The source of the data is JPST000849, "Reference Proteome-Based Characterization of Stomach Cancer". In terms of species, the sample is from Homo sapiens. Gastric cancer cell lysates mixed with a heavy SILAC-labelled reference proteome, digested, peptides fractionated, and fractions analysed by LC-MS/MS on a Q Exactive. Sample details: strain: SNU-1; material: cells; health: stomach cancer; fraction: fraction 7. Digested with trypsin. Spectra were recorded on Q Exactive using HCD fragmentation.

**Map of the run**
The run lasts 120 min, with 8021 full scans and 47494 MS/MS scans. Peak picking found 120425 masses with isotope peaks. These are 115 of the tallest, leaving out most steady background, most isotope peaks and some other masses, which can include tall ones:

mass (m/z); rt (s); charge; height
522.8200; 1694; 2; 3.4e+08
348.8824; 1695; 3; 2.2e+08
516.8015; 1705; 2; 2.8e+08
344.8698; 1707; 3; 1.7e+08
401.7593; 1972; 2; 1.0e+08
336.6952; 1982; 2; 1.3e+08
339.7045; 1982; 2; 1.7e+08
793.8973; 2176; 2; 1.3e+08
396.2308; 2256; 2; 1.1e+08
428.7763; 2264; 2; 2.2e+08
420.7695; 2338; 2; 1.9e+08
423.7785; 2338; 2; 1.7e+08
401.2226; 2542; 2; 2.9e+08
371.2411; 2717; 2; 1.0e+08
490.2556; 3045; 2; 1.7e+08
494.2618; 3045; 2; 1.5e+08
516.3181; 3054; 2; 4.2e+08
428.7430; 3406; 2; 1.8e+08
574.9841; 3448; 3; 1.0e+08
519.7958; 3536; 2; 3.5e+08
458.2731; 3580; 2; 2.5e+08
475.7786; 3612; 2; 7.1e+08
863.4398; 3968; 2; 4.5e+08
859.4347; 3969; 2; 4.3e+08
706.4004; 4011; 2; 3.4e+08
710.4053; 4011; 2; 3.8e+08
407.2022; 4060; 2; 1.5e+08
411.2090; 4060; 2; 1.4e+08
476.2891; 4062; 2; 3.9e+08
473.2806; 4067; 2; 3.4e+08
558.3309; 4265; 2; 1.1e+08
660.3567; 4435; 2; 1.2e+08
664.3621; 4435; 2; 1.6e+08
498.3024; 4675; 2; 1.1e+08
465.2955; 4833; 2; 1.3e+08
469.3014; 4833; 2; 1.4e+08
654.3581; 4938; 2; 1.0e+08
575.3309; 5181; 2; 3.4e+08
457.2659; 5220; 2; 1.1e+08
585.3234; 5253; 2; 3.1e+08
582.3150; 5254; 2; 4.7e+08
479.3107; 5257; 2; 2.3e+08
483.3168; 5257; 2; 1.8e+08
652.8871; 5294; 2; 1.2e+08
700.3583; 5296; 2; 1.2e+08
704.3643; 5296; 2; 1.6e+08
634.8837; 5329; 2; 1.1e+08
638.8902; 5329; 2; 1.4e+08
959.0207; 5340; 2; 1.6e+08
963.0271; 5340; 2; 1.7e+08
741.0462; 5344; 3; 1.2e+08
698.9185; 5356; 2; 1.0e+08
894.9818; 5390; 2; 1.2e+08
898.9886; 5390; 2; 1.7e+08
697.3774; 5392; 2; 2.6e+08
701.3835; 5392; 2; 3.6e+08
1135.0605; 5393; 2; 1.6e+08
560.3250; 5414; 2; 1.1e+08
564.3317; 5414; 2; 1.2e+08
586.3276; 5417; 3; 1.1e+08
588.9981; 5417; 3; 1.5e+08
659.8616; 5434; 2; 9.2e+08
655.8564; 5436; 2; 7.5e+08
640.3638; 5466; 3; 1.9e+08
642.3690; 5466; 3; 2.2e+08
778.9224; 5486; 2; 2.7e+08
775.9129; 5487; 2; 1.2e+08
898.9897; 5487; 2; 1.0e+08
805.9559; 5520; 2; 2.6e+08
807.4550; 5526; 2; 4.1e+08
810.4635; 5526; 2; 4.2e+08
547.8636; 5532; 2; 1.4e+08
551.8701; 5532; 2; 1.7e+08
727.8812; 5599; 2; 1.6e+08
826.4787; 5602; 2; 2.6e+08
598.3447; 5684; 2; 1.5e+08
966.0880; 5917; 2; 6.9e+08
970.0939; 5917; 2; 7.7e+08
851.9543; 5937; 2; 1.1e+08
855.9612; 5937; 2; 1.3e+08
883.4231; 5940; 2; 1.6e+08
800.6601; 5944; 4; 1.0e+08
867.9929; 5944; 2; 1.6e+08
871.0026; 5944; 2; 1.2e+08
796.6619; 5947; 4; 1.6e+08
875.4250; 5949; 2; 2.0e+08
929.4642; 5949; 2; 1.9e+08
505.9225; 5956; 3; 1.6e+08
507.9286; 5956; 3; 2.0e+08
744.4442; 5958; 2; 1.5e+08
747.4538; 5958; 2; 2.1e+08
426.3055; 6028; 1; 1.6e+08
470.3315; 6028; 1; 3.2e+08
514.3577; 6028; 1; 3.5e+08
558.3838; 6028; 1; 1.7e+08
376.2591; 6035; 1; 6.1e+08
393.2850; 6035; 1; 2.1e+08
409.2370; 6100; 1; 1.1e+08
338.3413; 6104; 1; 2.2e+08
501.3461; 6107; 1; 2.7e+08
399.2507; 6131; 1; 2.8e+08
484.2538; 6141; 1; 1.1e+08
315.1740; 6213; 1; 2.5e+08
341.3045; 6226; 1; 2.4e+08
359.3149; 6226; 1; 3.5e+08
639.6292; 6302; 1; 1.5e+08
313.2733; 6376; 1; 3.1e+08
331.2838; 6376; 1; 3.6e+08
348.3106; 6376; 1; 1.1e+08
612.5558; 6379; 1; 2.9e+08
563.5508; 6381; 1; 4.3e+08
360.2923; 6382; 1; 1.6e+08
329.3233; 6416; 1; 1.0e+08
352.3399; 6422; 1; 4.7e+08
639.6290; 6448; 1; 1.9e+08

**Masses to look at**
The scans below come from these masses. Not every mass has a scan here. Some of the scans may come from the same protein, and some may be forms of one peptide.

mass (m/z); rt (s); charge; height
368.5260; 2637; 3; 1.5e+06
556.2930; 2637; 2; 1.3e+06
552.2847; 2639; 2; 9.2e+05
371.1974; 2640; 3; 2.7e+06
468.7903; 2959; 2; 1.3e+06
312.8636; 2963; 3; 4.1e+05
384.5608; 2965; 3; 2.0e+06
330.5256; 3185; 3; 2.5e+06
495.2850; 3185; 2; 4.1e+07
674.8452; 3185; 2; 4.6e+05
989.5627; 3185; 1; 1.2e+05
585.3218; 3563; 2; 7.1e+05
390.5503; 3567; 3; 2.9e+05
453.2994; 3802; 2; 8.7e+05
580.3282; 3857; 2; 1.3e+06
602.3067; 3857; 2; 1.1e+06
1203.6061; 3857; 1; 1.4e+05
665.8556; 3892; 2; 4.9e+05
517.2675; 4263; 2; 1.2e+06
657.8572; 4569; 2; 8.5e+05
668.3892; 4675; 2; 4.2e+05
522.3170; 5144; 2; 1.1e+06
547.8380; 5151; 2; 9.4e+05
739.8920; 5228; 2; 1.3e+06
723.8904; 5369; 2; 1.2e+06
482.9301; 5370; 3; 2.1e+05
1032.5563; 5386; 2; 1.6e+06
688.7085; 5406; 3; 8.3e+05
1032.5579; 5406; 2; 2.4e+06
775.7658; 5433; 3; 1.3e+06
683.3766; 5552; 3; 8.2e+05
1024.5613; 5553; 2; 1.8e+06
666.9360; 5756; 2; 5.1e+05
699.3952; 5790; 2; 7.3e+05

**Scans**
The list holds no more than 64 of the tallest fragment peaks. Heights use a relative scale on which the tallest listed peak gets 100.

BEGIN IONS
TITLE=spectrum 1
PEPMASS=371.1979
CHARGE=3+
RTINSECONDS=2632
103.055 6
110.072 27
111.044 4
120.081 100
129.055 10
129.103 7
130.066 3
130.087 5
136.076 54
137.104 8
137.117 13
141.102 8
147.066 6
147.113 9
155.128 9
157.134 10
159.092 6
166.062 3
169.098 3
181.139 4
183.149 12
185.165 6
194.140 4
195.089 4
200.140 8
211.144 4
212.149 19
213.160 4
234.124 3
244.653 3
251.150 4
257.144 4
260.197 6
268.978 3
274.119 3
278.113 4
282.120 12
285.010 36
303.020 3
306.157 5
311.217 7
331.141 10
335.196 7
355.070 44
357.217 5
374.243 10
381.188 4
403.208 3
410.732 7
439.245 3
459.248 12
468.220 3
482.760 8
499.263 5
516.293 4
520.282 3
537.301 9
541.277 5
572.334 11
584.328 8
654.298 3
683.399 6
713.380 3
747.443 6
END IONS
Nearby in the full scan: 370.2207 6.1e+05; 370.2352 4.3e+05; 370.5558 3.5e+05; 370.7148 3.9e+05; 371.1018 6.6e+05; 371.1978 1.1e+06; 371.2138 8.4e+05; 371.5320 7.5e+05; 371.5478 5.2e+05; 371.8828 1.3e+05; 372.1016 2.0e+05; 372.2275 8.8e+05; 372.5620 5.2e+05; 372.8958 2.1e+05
Assigned peaks: 155.128 y1 +K[+8.0142] | 212.149 y2 +G | 311.217 y3 +V | 584.328 y5 +SW | 683.399 y6 +V | 410.732 y7²⁺ +H | 439.245 y8²⁺ +G | 482.760 y9²⁺ +S | 137.117 y1-H2O | 194.140 y2-H2O | 274.119 b3-H2O | 282.120 int. SGH | 381.188 int. SGHV | 110.072 imm. H | 120.081 imm. F | 159.092 imm. W
Putative IDs:
1. FSGHVSWVGK[+8.0142] [almost certain, 99%]
Protein: Acyl-coenzyme A thioesterase 9, mitochondrial (ACOT9, Q9Y305)

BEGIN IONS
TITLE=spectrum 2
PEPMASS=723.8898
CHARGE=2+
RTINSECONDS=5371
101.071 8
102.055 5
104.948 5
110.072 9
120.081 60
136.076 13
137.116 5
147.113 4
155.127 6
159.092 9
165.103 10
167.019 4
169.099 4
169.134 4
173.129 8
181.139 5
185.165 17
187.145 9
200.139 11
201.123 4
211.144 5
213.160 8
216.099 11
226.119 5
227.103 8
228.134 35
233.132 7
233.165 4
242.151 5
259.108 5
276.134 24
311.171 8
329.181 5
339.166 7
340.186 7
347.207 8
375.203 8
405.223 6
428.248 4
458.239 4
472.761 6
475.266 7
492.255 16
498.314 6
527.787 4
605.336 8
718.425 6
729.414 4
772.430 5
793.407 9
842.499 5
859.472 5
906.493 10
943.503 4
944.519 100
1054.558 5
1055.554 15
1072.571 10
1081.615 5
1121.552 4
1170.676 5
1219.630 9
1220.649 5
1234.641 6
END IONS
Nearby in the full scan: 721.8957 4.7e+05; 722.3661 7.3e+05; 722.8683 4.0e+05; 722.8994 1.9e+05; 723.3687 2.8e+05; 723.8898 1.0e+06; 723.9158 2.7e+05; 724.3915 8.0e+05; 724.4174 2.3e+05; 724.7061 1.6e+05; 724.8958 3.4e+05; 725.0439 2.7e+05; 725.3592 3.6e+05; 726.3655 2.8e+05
Assigned peaks: 155.127 y1 +K[+8.0142] | 405.223 y3 +SY | 492.255 y4 +S | 605.336 y5 +L | 718.425 y6 +L | 944.519 y8 +PE | 472.761 y8²⁺ | 1072.571 y9 +Q | 228.134 b3 +GGI | 375.203 b4 +F | 137.116 y1-H2O | 1054.558 y9-H2O | 1055.554 y9-NH3 | 527.787 y9-H2O²⁺ | 200.139 a3 | 347.207 a4 | 173.129 int. LS-CO | 201.123 int. LS | 226.119 int. QP | 227.103 int. PE | 276.134 int. FQ | 340.186 int. PEL | 101.071 imm. Q | 102.055 imm. E | 120.081 imm. F | 136.076 imm. Y
Putative IDs:
1. GGIFQPELLSSYK[+8.0142] [almost certain, 99%]
Protein: Unhealthy ribosome biogenesis protein 2 homolog (URB2, Q14146)

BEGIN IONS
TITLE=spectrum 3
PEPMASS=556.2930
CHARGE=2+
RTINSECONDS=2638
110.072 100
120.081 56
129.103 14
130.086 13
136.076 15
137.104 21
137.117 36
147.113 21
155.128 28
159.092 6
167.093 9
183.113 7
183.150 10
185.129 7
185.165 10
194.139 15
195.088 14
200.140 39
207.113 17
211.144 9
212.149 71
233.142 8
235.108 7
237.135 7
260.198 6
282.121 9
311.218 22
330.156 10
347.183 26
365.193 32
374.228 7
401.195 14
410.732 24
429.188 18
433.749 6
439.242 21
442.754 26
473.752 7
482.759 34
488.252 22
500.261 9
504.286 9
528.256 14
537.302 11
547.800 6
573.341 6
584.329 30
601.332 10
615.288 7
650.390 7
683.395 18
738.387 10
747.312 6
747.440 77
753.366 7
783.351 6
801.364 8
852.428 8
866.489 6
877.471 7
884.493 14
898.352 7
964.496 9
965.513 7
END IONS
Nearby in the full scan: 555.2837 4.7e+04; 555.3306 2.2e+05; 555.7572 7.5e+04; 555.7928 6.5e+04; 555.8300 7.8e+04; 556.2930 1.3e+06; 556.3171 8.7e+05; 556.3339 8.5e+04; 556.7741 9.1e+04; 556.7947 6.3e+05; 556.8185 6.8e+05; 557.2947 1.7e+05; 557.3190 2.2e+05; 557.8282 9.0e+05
Same neutral mass as scan 1, at another charge and at about the same time. Shared peaks include scan 1's y1, y2, y3, y5, y6, y7²⁺, y8²⁺ and y9²⁺.
Assigned peaks: 155.128 y1 +K[+8.0142] | 212.149 y2 +G | 311.218 y3 +V | 584.329 y5 +SW | 683.395 y6 +V | 410.732 y7²⁺ +H | 877.471 y8 +G | 439.242 y8²⁺ | 964.496 y9 +S | 482.759 y9²⁺ | 235.108 b2 +FS | 429.188 b4 +GH | 528.256 b5 +V | 615.288 b6 +S | 801.364 b7 +W | 137.117 y1-H2O | 194.139 y2-H2O | 473.752 y9-H2O²⁺ | 783.351 b7-H2O | 207.113 a2 | 401.195 a4 | 500.261 a5 | 167.093 int. GH-CO | 195.088 int. GH | 237.135 int. HV | 282.121 int. SGH | 110.072 imm. H | 120.081 imm. F | 159.092 imm. W
Putative IDs:
1. FSGHVSWVGK[+8.0142] [almost certain, 99%]
Protein: Acyl-coenzyme A thioesterase 9, mitochondrial (ACOT9, Q9Y305)

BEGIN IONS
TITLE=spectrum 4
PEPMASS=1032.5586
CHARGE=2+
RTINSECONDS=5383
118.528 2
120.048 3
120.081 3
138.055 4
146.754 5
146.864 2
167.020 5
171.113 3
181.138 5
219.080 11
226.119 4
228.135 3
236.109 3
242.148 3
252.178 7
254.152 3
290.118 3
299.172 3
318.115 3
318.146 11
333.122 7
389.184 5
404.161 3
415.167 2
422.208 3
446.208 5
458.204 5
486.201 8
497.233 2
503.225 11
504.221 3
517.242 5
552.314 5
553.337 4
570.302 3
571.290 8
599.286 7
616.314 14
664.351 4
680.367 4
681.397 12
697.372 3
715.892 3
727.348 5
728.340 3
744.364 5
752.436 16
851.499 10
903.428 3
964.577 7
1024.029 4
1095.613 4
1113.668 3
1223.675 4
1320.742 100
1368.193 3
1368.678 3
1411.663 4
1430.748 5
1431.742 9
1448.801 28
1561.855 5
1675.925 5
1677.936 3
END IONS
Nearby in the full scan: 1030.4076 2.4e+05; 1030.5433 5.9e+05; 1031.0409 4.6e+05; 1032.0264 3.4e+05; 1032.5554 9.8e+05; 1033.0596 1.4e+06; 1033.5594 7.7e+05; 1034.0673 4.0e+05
Assigned peaks: 181.138 y1 +R[+6.0201] | 252.178 y2 +A | 553.337 y5 +TSI | 681.397 y7 +GA | 752.436 y8 +A | 851.499 y9 +V | 964.577 y10 +L | 1095.613 y11 +M | 1223.675 y12 +Q | 1320.742 y13 +P | 1448.801 y14 +Q | 1561.855 y15 +I | 1675.925 y16 +N | 171.113 b2 +VA | 318.146 b3 +M[+15.9949] | 389.184 b4 +A | 503.225 b5 +N | 616.314 b6 +I | 744.364 b7 +Q | 715.892 y14-H2O²⁺ | 486.201 b5-NH3 | 552.314 b6-CH4SO | 599.286 b6-NH3 | 680.367 b7-CH4SO | 727.348 b7-NH3 | 1024.029 prec-NH3²⁺ | 219.080 int. AM[+15.9949] | 226.119 int. QP | 228.135 int. NI | 242.148 int. IQ | 290.118 int. AM[+15.9949]A | 299.172 int. ANI | 333.122 int. M[+15.9949]AN | 404.161 int. AM[+15.9949]AN | 446.208 int. M[+15.9949]ANI
Putative IDs:
1. VAM[+15.9949]ANIQPQMLVAGATSIAR[+6.0201] [almost certain, 99%]
Protein: Vinculin (VCL, P18206)

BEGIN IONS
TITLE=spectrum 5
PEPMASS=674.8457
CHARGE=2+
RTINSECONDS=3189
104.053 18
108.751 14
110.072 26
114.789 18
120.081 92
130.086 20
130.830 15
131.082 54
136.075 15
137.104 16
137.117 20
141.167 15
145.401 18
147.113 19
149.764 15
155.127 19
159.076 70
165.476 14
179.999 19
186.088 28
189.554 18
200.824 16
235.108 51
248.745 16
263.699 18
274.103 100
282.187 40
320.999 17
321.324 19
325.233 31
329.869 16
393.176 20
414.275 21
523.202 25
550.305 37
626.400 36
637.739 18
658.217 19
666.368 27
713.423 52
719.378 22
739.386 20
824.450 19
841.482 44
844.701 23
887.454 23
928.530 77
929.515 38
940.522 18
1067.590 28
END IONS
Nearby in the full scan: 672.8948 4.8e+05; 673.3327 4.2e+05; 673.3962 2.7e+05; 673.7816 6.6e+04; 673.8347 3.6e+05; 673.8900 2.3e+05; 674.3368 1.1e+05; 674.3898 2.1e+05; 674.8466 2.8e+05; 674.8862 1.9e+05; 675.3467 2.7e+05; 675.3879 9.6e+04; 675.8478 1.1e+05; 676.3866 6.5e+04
Assigned peaks: 155.127 y1 +K[+8.0142] | 325.233 y3 +GI | 626.400 y6 +TSI | 713.423 y7 +S | 841.482 y8 +Q | 928.530 y9 +S | 159.076 b2 +SA | 274.103 b3 +D | 137.117 y1-H2O | 824.450 y8-NH3 | 131.082 a2 | 235.108 int. FS | 120.081 imm. F
Putative IDs:
1. SADFSQSTSIGIK[+8.0142] [almost certain, 99%]
Protein: Fanconi anemia group I protein (FANCI, Q9NVI1)

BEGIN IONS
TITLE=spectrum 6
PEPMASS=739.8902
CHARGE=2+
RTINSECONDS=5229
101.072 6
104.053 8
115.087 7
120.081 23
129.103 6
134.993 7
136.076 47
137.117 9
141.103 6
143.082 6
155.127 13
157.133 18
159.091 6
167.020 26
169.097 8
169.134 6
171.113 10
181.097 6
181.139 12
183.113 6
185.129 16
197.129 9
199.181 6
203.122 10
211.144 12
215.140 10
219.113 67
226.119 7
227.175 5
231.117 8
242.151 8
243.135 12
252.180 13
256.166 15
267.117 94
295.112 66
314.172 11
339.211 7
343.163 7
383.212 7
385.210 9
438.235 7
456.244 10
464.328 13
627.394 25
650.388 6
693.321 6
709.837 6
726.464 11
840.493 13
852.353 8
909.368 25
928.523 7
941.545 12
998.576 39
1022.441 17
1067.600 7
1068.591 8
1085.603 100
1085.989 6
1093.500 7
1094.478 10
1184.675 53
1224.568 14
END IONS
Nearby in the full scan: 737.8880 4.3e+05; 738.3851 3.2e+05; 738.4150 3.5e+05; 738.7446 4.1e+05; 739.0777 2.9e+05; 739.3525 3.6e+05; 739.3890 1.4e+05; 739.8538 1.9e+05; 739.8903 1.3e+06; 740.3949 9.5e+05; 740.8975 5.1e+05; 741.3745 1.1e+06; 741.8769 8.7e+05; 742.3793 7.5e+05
Assigned peaks: 181.139 y1 +R[+6.0201] | 464.328 y4 +GIL | 627.394 y5 +Y | 726.464 y6 +V | 840.493 y7 +N | 941.545 y8 +T | 998.576 y9 +G | 1085.603 y10 +S | 1184.675 y11 +V | 295.112 b2 +YM | 1067.600 y10-H2O | 1068.591 y10-NH3 | 267.117 a2 | 171.113 int. GI | 199.181 int. IL-CO | 203.122 int. MV-CO | 227.175 int. IL | 231.117 int. MV | 104.053 imm. M | 136.076 imm. Y
Putative IDs:
1. YMVSGTNVYGILR[+6.0201] [almost certain, 99%]
Protein: GPI-anchor transamidase component GPAA1 (GPAA1, O43292)

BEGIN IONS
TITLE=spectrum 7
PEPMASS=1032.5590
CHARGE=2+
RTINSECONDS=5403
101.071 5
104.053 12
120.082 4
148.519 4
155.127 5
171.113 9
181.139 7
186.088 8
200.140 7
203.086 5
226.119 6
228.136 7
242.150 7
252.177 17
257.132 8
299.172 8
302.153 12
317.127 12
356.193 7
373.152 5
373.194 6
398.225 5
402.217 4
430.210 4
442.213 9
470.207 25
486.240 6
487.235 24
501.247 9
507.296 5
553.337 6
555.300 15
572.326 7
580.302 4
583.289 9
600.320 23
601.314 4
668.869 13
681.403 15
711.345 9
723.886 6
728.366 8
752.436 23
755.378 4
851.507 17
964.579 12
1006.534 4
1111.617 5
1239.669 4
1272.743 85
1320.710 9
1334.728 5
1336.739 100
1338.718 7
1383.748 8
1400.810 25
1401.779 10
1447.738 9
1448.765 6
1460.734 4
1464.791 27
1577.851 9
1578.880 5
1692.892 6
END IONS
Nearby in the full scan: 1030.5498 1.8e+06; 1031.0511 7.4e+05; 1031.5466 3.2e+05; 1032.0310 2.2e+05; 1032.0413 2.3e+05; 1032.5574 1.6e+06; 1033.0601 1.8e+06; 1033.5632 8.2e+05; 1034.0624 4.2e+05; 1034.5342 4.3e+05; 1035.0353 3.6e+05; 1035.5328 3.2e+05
Same precursor as scan 4 and at about the same time. A modification may sit on another residue here, which would move the fragments between the two sites. Shared peaks include scan 4's b2, y1, y2, y5, y7, y8, y9 and y10.
Assigned peaks: 181.139 y1 +R[+6.0201] | 252.177 y2 +A | 553.337 y5 +TSI | 681.403 y7 +GA | 752.436 y8 +A | 851.507 y9 +V | 964.579 y10 +L | 1111.617 y11 +M[+15.9949] | 1239.669 y12 +Q | 1336.739 y13 +P | 668.869 y13²⁺ | 1464.791 y14 +Q | 1577.851 y15 +I | 171.113 b2 +VA | 302.153 b3 +M | 373.194 b4 +A | 487.235 b5 +N | 600.320 b6 +I | 728.366 b7 +Q | 1272.743 y13-CH4SO | 723.886 y14-H2O²⁺ | 470.207 b5-NH3 | 583.289 b6-NH3 | 711.345 b7-NH3 | 572.326 a6 | 186.088 int. AN | 200.140 int. NI-CO | 203.086 int. AM | 226.119 int. QP | 228.136 int. NI | 242.150 int. IQ | 299.172 int. ANI | 317.127 int. MAN | 356.193 int. NIQ | 373.152 int. PQM[+15.9949] | 430.210 int. MANI | 486.240 int. PQM[+15.9949]L | 101.071 imm. Q | 104.053 imm. M
Putative IDs:
1. VAMANIQPQM[+15.9949]LVAGATSIAR[+6.0201] [almost certain, 99%]
Protein: Vinculin (VCL, P18206)

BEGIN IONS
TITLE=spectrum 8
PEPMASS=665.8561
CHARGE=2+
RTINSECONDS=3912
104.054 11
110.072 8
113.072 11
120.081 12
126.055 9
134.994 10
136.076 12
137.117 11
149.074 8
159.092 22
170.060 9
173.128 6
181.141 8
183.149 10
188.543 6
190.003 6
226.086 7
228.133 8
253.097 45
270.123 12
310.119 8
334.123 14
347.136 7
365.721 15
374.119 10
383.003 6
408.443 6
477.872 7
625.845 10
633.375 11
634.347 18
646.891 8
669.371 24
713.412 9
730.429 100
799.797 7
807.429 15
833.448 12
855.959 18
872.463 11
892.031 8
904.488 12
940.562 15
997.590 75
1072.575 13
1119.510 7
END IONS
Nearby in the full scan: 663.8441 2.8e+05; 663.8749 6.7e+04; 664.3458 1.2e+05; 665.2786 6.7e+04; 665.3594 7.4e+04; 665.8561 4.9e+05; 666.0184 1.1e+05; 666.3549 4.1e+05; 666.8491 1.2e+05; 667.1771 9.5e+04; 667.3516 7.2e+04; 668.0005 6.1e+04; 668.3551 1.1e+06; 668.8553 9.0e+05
Assigned peaks: 181.141 y1 +R[+6.0201] | 633.375 y6 | 730.429 y7 +P | 365.721 y7²⁺ | 940.562 y9 +PI | 997.590 y10 +G | 334.123 b2 +WM[+15.9949] | 713.412 y7-NH3 | 270.123 b2-CH4SO | 104.054 imm. M | 159.092 imm. W
Putative IDs:
1. WM[+15.9949]GPIPPAVNAR[+6.0201] [more likely than not, 80%]
2. anything else [less likely, 20%]
Protein: Glutathione S-transferase kappa 1 (GSTK1, Q9Y2Q3), if the peptide is right

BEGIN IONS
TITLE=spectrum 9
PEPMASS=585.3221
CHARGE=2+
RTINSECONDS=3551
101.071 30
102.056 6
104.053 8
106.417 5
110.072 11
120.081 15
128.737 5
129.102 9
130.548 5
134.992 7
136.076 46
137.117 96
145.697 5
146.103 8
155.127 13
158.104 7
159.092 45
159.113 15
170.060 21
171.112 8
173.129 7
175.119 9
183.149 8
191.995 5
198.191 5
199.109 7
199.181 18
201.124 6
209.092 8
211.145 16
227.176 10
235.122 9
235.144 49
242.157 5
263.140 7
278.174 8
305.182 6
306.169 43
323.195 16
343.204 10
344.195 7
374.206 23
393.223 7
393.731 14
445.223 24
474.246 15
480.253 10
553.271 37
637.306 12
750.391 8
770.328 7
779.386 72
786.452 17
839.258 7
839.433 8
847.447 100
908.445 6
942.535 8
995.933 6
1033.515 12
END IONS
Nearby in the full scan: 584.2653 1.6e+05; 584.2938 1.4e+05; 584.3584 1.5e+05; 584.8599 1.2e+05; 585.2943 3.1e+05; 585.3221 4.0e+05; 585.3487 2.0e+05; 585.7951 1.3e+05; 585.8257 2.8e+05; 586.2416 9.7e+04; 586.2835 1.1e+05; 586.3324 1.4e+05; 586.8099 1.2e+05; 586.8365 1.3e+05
Assigned peaks: 155.127 y1 +K[+8.0142] | 343.204 y3 +ST | 474.246 y4 +M | 637.306 y5 +Y | 750.391 y6 +L | 847.447 y7 +P | 1033.515 y8 +W | 323.195 b2 +K[+8.0142]W | 137.117 y1-H2O | 305.182 b2-H2O | 306.169 b2-NH3 | 374.206 int. PLY | 104.053 imm. M | 136.076 imm. Y | 159.092 imm. W
Putative IDs:
1. K[+8.0142]WPLYMSTK[+8.0142] [almost certain, 99%]
Protein: Isocitrate dehydrogenase [NADP], mitochondrial (IDH2, P48735)

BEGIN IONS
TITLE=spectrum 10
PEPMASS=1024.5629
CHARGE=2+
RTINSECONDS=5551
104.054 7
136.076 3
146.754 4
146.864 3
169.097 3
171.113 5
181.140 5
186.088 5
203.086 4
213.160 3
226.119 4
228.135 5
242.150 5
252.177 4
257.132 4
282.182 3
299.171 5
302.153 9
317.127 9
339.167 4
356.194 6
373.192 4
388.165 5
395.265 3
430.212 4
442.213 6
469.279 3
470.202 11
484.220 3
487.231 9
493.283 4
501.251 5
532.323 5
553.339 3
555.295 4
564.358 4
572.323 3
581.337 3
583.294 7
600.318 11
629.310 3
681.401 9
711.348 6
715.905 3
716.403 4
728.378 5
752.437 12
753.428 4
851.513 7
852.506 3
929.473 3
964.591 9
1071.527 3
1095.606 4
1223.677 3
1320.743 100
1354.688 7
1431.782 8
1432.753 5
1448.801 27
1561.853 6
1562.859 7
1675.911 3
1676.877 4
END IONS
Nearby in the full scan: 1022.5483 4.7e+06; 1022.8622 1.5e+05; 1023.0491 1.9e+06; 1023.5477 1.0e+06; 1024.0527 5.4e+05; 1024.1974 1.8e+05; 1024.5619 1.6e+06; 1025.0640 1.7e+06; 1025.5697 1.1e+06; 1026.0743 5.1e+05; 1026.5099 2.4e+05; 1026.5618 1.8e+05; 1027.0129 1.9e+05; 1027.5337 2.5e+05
Compared with scan 4, the neutral mass is about 15.99 Da lighter. The peaks in common include scan 4's y2, y5, y7, y8, y9, y10, y13 and y14. Moved by the same mass: scan 4's b3 to 302.153, b4 to 373.192, b5 to 487.231, b6 to 600.318, b7 to 728.378.
Assigned peaks: 181.140 y1 +R[+6.0201] | 252.177 y2 +A | 553.339 y5 +TSI | 681.401 y7 +GA | 752.437 y8 +A | 851.513 y9 +V | 964.591 y10 +L | 1320.743 y13 +PQM | 1448.801 y14 +Q | 171.113 b2 +VA | 302.153 b3 +M | 373.192 b4 +A | 487.231 b5 +N | 600.318 b6 +I | 728.378 b7 +Q | 1431.782 y14-NH3 | 715.905 y14-H2O²⁺ | 583.294 b6-NH3 | 711.348 b7-NH3 | 572.323 a6 | 186.088 int. AN | 203.086 int. AM | 213.160 int. LV | 226.119 int. QP | 228.135 int. NI | 242.150 int. IQ | 299.171 int. ANI | 317.127 int. MAN | 356.194 int. NIQ | 388.165 int. AMAN | 430.212 int. MANI | 104.054 imm. M | 716.403 y14-H2O²⁺ 13C
Putative IDs:
1. VAMANIQPQMLVAGATSIAR[+6.0201] [almost certain, 99%]
Protein: Vinculin (VCL, P18206)

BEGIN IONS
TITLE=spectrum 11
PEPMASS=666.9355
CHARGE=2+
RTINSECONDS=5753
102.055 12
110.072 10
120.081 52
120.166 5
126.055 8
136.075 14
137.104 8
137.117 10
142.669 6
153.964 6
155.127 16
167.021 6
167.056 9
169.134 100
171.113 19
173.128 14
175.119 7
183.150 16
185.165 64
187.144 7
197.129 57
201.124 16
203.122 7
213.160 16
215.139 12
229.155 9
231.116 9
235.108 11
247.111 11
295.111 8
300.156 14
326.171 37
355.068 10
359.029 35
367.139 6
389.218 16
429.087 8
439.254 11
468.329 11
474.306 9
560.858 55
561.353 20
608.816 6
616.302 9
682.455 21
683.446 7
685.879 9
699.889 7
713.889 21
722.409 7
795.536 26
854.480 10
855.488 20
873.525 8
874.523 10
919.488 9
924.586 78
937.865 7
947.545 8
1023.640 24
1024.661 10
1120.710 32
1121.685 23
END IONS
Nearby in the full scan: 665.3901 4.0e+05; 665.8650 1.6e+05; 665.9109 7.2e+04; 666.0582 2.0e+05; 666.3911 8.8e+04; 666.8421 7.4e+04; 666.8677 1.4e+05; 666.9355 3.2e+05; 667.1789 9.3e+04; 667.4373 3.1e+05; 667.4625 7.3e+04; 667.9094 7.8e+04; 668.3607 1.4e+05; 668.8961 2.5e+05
Assigned peaks: 155.127 y1 +K[+8.0142] | 468.329 y4 +SLL | 682.455 y6 +TI | 795.536 y7 +I | 924.586 y8 +E | 1120.710 y10 +PV | 560.858 y10²⁺ | 213.160 b2 +IV | 137.117 y1-H2O | 185.165 a2 | 326.171 int. PVE | 439.254 int. PVEI | 102.055 imm. E
Putative IDs:
1. IVPVEITISLLK[+8.0142] [almost certain, 99%]
Protein: UMP-CMP kinase (CMPK1, P30085)

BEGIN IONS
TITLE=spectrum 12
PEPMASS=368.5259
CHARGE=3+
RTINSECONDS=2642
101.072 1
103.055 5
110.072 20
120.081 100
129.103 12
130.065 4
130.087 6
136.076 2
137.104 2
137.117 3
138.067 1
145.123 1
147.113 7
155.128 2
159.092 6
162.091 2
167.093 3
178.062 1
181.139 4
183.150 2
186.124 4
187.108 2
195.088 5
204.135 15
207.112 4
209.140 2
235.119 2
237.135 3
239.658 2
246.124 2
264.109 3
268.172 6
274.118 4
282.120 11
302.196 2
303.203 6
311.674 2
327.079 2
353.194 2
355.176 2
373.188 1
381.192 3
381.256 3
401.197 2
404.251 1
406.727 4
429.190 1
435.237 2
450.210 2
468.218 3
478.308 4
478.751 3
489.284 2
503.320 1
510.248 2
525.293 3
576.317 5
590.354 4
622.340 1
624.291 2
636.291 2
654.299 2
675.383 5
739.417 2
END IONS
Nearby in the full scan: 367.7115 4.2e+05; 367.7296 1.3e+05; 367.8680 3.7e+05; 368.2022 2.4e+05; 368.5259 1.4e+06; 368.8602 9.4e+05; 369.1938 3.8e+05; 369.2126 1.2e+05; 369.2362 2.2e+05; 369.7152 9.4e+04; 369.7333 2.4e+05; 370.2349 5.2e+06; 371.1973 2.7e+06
Compared with scan 3, the neutral mass is about 8.02 Da lighter. Shared peaks include that scan's b4. Moved by the same mass: that scan's y1 to 147.113, y2 to 204.135, y3 to 303.203, y5 to 576.317, y6 to 675.383.
Assigned peaks: 147.113 y1 +K | 204.135 y2 +G | 303.203 y3 +V | 489.284 y4 +W | 576.317 y5 +S | 675.383 y6 +V | 406.727 y7²⁺ +H | 435.237 y8²⁺ +G | 478.751 y9²⁺ +S | 429.190 b4 | 129.103 y1-H2O | 130.087 y1-NH3 | 186.124 y2-H2O | 187.108 y2-NH3 | 274.118 b3-H2O | 510.248 b5-H2O | 207.112 a2 | 401.197 a4 | 167.093 int. GH-CO | 195.088 int. GH | 209.140 int. HV-CO | 237.135 int. HV | 264.109 int. SGH-H2O | 282.120 int. SGH | 355.176 int. VSW-H2O | 373.188 int. VSW | 381.192 int. SGHV | 110.072 imm. H | 120.081 imm. F | 159.092 imm. W
Putative IDs:
1. FSGHVSWVGK [almost certain, 99%]
Protein: Acyl-coenzyme A thioesterase 9, mitochondrial (ACOT9, Q9Y305)

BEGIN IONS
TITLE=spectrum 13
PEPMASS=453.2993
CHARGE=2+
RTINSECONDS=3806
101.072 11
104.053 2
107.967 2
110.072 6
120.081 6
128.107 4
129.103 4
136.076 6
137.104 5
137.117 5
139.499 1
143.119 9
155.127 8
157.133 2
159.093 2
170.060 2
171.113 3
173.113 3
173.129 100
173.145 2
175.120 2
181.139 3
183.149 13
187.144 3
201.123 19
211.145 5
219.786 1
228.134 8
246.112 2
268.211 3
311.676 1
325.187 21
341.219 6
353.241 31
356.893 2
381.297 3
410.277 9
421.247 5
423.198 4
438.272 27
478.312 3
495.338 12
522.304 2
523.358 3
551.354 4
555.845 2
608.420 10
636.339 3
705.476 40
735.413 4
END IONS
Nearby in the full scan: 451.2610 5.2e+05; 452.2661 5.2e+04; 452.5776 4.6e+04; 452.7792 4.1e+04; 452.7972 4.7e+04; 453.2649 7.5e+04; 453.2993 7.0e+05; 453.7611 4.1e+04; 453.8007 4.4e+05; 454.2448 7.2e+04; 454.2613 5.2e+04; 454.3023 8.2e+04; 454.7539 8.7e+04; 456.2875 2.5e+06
Assigned peaks: 155.127 y1 +K[+8.0142] | 268.211 y2 +I | 381.297 y3 +L | 495.338 y4 +N | 608.420 y5 +I | 705.476 y6 +P | 353.241 y6²⁺ | 201.123 b2 +TV | 137.117 y1-H2O | 478.312 y4-NH3 | 173.129 a2 | 183.149 int. PI-CO | 211.145 int. PI | 228.134 int. IN | 325.187 int. PIN | 341.219 int. INL | 438.272 int. PINL | 551.354 int. PINLI
Putative IDs:
1. TVPINLIK[+8.0142] [almost certain, 99%]
Protein: Maleylacetoacetate isomerase (GSTZ1, O43708)

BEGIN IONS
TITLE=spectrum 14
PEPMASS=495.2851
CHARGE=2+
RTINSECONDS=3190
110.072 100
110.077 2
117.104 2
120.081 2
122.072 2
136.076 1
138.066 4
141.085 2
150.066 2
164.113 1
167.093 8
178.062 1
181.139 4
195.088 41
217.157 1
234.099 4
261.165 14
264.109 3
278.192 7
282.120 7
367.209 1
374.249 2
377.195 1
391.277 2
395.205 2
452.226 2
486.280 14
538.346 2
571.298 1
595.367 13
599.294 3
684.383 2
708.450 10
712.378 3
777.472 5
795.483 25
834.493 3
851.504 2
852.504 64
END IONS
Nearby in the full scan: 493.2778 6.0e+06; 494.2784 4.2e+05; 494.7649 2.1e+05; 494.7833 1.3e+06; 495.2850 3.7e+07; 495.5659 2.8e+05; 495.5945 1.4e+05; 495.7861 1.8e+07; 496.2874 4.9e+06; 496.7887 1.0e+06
Assigned peaks: 181.139 y1 +R[+6.0201] | 278.192 y2 +P | 391.277 y3 +L | 538.346 y4 +F | 595.367 y5 +G | 708.450 y6 +L | 795.483 y7 +S | 852.504 y8 +G | 195.088 b2 +HG | 282.120 b3 +S | 395.205 b4 +L | 452.226 b5 +G | 599.294 b6 +F | 712.378 b7 +L | 164.113 y1-NH3 | 261.165 y2-NH3 | 374.249 y3-NH3 | 777.472 y7-H2O | 834.493 y8-H2O | 264.109 b3-H2O | 377.195 b4-H2O | 167.093 a2 | 367.209 a4 | 571.298 a6 | 684.383 a7 | 486.280 prec-H2O²⁺ | 110.072 imm. H | 120.081 imm. F
Putative IDs:
1. HGSLGFLPR[+6.0201] [almost certain, 99%]
Protein: Large ribosomal subunit protein uL3 (RPL3, P39023)

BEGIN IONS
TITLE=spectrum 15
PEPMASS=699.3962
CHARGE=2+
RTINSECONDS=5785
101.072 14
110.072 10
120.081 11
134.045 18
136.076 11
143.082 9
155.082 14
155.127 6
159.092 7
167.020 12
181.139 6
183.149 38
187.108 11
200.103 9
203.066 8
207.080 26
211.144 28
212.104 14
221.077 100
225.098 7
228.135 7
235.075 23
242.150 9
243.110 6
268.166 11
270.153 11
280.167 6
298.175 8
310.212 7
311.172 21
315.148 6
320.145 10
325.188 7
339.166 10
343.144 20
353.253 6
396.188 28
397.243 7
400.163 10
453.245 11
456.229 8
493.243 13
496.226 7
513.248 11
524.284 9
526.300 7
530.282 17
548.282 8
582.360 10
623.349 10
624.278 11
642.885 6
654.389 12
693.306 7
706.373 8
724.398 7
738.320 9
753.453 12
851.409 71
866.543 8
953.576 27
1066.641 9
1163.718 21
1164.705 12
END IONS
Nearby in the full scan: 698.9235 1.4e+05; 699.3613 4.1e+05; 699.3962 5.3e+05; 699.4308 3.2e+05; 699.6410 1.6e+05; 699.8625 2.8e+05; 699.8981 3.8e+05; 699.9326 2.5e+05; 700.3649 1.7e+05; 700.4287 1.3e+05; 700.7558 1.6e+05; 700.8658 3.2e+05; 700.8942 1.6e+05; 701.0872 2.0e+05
Assigned peaks: 155.127 y1 +K[+8.0142] | 270.153 y2 +D | 654.389 y6 | 753.453 y7 +V | 866.543 y8 +I | 953.576 y9 +S | 1163.718 y11 +PL | 582.360 y11²⁺ | 235.075 b2 +M[+15.9949]S | 207.080 a2
Putative IDs:
1. M[+15.9949]SPLSIVTALVDK[+8.0142] [almost certain, 99%]
Protein: Acyl-coenzyme A thioesterase 9, mitochondrial (ACOT9, Q9Y305)

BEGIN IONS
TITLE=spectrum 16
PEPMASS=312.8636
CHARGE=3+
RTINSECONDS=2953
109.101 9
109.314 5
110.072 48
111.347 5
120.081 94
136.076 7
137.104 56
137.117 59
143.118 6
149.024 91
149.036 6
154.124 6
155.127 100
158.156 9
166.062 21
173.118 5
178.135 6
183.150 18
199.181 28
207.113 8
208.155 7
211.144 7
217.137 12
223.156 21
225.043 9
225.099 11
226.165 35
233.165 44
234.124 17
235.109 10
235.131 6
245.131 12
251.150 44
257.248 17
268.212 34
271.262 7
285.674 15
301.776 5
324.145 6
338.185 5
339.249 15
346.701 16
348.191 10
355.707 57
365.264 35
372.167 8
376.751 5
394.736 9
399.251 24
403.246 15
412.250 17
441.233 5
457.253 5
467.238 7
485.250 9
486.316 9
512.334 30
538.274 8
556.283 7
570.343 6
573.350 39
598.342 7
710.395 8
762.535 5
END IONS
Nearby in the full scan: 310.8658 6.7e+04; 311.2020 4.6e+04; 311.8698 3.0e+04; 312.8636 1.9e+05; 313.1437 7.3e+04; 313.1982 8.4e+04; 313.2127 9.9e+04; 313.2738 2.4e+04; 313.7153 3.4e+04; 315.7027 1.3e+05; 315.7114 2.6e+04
Assigned peaks: 155.127 y1 +K[+8.0142] | 226.165 y2 +A | 339.249 y3 +L | 486.316 y4 +F | 573.350 y5 +S | 355.707 y6²⁺ +H | 412.250 y7²⁺ +L | 598.342 b5 | 137.117 y1-H2O | 208.155 y2-H2O | 346.701 y6-H2O²⁺ | 403.246 y7-H2O²⁺ | 199.181 a2 | 570.343 a5 | 338.185 int. LHS | 348.191 int. SFL | 372.167 int. HSF | 485.250 int. LHSF | 110.072 imm. H | 120.081 imm. F
Putative IDs:
1. LLHSFLAK[+8.0142] [almost certain, 99%]
Protein: Acyl-coenzyme A thioesterase 9, mitochondrial (ACOT9, Q9Y305)

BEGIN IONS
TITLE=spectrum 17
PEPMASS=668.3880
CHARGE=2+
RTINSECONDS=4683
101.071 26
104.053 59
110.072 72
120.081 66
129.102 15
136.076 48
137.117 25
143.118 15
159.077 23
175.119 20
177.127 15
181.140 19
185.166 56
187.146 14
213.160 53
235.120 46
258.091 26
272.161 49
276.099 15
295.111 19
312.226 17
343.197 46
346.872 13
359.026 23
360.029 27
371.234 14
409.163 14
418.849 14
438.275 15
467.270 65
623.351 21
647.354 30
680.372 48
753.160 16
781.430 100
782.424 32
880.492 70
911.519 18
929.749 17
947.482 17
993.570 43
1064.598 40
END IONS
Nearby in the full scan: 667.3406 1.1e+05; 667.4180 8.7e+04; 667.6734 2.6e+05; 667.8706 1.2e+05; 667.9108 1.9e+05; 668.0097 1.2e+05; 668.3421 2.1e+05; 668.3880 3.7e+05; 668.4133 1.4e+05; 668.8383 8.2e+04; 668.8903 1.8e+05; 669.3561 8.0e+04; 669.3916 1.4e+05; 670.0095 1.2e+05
Assigned peaks: 181.140 y1 +R[+6.0201] | 623.351 y7 | 680.372 y8 +G | 781.430 y9 +T | 880.492 y10 +V | 993.570 y11 +L | 1064.598 y12 +A | 159.077 b2 +SA | 272.161 b3 +L | 343.197 b4 +A | 438.275 b5-H2O
Putative IDs:
1. SALALVTGAGSGIGR[+6.0201] [almost certain, 99%]
Protein: (3R)-3-hydroxyacyl-CoA dehydrogenase (HSD17B8, Q92506)

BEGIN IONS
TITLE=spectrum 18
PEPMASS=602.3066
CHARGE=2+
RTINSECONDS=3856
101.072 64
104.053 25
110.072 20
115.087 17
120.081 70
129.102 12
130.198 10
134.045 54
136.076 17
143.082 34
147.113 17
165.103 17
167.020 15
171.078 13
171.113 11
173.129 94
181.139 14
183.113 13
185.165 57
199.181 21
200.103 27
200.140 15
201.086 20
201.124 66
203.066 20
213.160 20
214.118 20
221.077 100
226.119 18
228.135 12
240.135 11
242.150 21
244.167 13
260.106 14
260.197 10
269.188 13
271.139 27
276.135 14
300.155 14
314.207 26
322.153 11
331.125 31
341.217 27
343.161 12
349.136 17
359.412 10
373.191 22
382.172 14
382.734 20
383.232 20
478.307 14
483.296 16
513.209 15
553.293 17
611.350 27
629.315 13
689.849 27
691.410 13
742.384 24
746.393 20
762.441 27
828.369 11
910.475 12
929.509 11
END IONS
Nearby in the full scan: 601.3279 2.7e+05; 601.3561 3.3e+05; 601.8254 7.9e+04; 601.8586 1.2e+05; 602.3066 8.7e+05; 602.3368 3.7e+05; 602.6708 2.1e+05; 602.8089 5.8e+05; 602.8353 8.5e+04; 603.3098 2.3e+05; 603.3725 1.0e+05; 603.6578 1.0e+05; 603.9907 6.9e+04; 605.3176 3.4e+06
Assigned peaks: 134.045 y1 +D | 221.077 y2 +S | 349.136 y3 +Q | 213.160 b2 +LV | 341.217 b3 +Q | 483.296 b5 +AA | 611.350 b6 +Q | 742.384 b7 +M | 203.066 y2-H2O | 331.125 y3-H2O | 185.165 a2 | 271.139 int. QAA | 373.191 int. QML | 101.072 imm. Q | 104.053 imm. M
Putative IDs:
1. LVQAAQMLQSD [almost certain, 99%]
Protein: Vinculin (VCL, P18206)

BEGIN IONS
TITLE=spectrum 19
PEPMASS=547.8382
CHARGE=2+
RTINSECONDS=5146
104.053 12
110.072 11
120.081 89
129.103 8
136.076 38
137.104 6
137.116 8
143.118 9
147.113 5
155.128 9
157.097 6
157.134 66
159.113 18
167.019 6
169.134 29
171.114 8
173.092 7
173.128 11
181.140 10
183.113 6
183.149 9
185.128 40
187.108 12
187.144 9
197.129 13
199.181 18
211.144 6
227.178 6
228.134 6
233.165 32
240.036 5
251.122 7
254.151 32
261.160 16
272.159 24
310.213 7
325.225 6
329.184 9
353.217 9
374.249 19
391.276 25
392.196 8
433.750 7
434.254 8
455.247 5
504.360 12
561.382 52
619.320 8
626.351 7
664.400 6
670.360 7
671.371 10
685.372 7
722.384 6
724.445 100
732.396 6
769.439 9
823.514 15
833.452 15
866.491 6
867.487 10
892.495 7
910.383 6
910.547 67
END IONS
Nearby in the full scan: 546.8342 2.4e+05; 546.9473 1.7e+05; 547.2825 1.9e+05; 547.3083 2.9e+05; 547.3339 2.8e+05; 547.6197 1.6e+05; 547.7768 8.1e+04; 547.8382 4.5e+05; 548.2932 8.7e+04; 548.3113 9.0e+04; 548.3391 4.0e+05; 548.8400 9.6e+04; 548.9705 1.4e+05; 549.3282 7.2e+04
Assigned peaks: 181.140 y1 +R[+6.0201] | 391.276 y3 +PI | 504.360 y4 +L | 561.382 y5 +G | 724.445 y6 +Y | 823.514 y7 +V | 910.547 y8 +S | 185.128 b2 +AL | 272.159 b3 +S | 374.249 y3-NH3 | 254.151 b3-H2O | 353.217 b4-H2O | 157.134 a2 | 143.118 int. GL-CO | 159.113 int. SV-CO | 171.114 int. GL | 183.149 int. LP-CO | 187.108 int. SV | 211.144 int. LP | 136.076 imm. Y
Putative IDs:
1. ALSVYGLPIR[+6.0201] [almost certain, 99%]
Protein: Ribosomal oxygenase 1 (RIOX1, Q9H6W3)

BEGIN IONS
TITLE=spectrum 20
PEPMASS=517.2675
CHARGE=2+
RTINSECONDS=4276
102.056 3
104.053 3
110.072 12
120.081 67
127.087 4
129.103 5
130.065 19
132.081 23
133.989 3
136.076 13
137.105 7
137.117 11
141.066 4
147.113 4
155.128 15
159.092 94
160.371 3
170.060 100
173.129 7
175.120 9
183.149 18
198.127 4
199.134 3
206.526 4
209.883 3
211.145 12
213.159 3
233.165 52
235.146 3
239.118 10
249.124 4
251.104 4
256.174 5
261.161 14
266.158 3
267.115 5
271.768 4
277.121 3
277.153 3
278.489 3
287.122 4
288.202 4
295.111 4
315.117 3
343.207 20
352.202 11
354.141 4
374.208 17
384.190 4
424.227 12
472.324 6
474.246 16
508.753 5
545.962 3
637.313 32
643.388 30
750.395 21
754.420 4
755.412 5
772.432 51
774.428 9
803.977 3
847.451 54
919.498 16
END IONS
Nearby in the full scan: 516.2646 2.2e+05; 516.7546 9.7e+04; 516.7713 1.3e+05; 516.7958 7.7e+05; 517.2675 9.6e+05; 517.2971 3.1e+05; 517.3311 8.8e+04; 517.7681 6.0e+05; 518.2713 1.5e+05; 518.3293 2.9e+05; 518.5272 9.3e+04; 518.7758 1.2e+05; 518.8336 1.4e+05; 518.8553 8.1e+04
Against scan 9, this peptide measures about 136.11 Da lighter. Recurring here: that scan's y1, y3, y4, y5, y6 and y7.
Assigned peaks: 155.128 y1 +K[+8.0142] | 256.174 y2 +T | 343.207 y3 +S | 474.246 y4 +M | 637.313 y5 +Y | 750.395 y6 +L | 847.451 y7 +P | 424.227 y7²⁺ | 137.117 y1-H2O | 508.753 prec-NH3²⁺ | 374.208 int. PLY | 104.053 imm. M | 136.076 imm. Y | 159.092 imm. W
Putative IDs:
1. WPLYMSTK[+8.0142] [almost certain, 99%]
Protein: Isocitrate dehydrogenase [NADP], mitochondrial (IDH2, P48735)

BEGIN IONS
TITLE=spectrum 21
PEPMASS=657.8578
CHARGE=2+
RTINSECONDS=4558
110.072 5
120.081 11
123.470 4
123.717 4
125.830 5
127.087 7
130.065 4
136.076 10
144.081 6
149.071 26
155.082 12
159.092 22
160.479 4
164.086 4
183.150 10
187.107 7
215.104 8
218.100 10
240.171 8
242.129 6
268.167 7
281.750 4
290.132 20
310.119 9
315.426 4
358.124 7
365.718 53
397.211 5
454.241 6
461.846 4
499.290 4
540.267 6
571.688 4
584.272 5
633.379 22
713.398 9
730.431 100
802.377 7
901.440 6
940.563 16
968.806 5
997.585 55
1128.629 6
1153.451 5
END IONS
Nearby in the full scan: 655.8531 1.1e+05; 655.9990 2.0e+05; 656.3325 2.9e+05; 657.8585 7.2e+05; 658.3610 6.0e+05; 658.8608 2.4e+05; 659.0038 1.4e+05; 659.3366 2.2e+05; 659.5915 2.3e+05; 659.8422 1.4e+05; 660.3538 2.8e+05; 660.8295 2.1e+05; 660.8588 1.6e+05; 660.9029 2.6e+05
Assigned peaks: 633.379 y6 | 730.431 y7 +P | 365.718 y7²⁺ | 940.563 y9 +PI | 997.585 y10 +G | 499.290 y10²⁺ | 1128.629 y11 +M | 713.398 y7-NH3 | 290.132 a2 | 127.087 int. GP-CO | 155.082 int. GP | 268.167 int. GPI | 159.092 imm. W
Putative IDs:
1. WMGPIPPAVNAR[+6.0201] [highly likely, 85%]
2. anything else [less likely, 15%]
Protein: Glutathione S-transferase kappa 1 (GSTK1, Q9Y2Q3)

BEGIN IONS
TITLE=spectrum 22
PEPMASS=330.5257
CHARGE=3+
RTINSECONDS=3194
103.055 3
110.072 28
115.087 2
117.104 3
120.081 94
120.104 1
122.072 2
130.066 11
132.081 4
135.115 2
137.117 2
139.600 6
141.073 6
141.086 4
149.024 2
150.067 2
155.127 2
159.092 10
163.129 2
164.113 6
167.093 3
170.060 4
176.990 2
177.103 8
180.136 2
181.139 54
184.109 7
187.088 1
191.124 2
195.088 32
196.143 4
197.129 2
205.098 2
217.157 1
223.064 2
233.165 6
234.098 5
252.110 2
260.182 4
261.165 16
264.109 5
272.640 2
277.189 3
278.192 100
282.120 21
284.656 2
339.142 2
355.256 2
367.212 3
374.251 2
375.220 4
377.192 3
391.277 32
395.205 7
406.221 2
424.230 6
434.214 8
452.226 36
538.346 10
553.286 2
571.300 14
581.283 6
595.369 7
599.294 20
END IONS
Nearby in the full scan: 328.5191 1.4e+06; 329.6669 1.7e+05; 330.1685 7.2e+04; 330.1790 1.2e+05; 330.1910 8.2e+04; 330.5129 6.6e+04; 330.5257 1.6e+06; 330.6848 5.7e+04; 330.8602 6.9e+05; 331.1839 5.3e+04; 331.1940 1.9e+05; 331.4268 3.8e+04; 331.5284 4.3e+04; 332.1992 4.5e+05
The same neutral mass as scan 14, in a different charge state and at about the same time. The peaks in common include scan 14's b4, b5, b6, y1, y2, y3, y4 and y5.
Assigned peaks: 181.139 y1 +R[+6.0201] | 278.192 y2 +P | 139.600 y2²⁺ | 391.277 y3 +L | 196.143 y3²⁺ | 538.346 y4 +F | 595.369 y5 +G | 195.088 b2 +HG | 282.120 b3 +S | 395.205 b4 +L | 452.226 b5 +G | 599.294 b6 +F | 163.129 y1-H2O | 164.113 y1-NH3 | 260.182 y2-H2O | 261.165 y2-NH3 | 374.251 y3-NH3 | 264.109 b3-H2O | 377.192 b4-H2O | 434.214 b5-H2O | 581.283 b6-H2O | 167.093 a2 | 367.212 a4 | 424.230 a5 | 571.300 a6 | 177.103 int. GF-CO | 205.098 int. GF | 110.072 imm. H | 120.081 imm. F
Putative IDs:
1. HGSLGFLPR[+6.0201] [almost certain, 99%]
Protein: Large ribosomal subunit protein uL3 (RPL3, P39023)

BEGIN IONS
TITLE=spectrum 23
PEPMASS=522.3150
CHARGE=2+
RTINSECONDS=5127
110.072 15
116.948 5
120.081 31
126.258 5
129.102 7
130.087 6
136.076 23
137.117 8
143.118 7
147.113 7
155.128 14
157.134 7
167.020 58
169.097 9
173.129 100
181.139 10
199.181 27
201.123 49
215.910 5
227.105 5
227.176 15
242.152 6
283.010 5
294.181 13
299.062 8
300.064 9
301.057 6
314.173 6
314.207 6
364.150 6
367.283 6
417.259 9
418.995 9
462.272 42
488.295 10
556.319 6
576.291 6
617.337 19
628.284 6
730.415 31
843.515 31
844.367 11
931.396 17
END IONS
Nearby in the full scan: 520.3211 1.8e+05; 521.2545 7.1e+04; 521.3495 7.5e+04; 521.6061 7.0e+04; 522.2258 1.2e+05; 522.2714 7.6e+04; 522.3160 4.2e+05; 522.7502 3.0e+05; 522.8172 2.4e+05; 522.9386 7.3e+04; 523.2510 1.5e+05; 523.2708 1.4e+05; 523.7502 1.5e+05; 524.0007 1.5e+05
Assigned peaks: 155.128 y1 +K[+8.0142] | 417.259 y3 +YV | 488.295 y4 +A | 617.337 y5 +E | 730.415 y6 +L | 201.123 b2 +SL | 314.207 b3 +L | 137.117 y1-H2O | 173.129 a2 | 199.181 int. LL-CO | 227.176 int. LL | 314.173 int. LEA | 364.150 int. EAY | 136.076 imm. Y
Putative IDs:
1. SLLLEAYVK[+8.0142] [almost certain, 99%]
Protein: CCR4-NOT transcription complex subunit 1 (CNOT1, A5YKK6)

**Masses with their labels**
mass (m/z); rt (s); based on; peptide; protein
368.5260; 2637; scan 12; FSGHVSWVGK; ACOT9
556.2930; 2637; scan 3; FSGHVSWVGK[+8.0142]; ACOT9
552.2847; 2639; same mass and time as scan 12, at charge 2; FSGHVSWVGK; ACOT9
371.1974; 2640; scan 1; FSGHVSWVGK[+8.0142]; ACOT9
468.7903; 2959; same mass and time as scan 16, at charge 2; LLHSFLAK[+8.0142]; ACOT9
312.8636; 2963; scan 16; LLHSFLAK[+8.0142]; ACOT9
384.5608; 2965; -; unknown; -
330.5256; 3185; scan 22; HGSLGFLPR[+6.0201]; RPL3
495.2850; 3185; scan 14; HGSLGFLPR[+6.0201]; RPL3
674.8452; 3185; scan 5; SADFSQSTSIGIK[+8.0142]; FANCI
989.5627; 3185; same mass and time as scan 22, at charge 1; HGSLGFLPR[+6.0201]; RPL3
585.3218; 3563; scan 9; K[+8.0142]WPLYMSTK[+8.0142]; IDH2
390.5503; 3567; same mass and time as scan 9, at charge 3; K[+8.0142]WPLYMSTK[+8.0142]; IDH2
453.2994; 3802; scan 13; TVPINLIK[+8.0142]; GSTZ1
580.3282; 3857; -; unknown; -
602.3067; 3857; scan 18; LVQAAQMLQSD; VCL
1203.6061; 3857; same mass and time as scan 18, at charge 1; LVQAAQMLQSD; VCL
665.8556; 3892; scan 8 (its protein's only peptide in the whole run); WM[+15.9949]GPIPPAVNAR[+6.0201] (uncertain); GSTK1, if the peptide is right (rests on one peptide)
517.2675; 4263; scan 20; WPLYMSTK[+8.0142]; IDH2
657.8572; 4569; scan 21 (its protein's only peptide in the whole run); WMGPIPPAVNAR[+6.0201]; GSTK1 (rests on one peptide)
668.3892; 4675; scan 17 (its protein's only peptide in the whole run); SALALVTGAGSGIGR[+6.0201]; HSD17B8 (rests on one peptide)
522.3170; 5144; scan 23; SLLLEAYVK[+8.0142]; CNOT1
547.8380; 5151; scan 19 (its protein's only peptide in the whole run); ALSVYGLPIR[+6.0201]; RIOX1 (rests on one peptide)
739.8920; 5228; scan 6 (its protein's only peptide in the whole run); YMVSGTNVYGILR[+6.0201]; GPAA1 (rests on one peptide)
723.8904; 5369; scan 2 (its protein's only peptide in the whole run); GGIFQPELLSSYK[+8.0142]; URB2 (rests on one peptide)
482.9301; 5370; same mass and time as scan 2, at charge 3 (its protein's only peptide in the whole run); GGIFQPELLSSYK[+8.0142]; URB2 (rests on one peptide)
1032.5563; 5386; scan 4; VAM[+15.9949]ANIQPQMLVAGATSIAR[+6.0201]; VCL
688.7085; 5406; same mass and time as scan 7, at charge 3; VAMANIQPQM[+15.9949]LVAGATSIAR[+6.0201]; VCL
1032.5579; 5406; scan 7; VAMANIQPQM[+15.9949]LVAGATSIAR[+6.0201]; VCL
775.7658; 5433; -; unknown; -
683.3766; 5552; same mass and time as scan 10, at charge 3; VAMANIQPQMLVAGATSIAR[+6.0201]; VCL
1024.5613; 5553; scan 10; VAMANIQPQMLVAGATSIAR[+6.0201]; VCL
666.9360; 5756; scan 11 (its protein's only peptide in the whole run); IVPVEITISLLK[+8.0142]; CMPK1 (rests on one peptide)
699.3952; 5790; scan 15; M[+15.9949]SPLSIVTALVDK[+8.0142]; ACOT9

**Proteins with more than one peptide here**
- Scans 1, 3, 12, 15 and 16: 3 peptides of Acyl-coenzyme A thioesterase 9, mitochondrial (ACOT9, Q9Y305). These scans cover residues 66-73, 139-151 and 167-176 of its 439 residues.
- Scans 4, 7, 10 and 18: 2 peptides of Vinculin (VCL, P18206). These scans cover residues 88-98 and 739-758 of its 1134 residues.
- Scans 9 and 20: 2 peptides of Isocitrate dehydrogenase [NADP], mitochondrial (IDH2, P48735). These scans cover residues 243-251 of its 452 residues.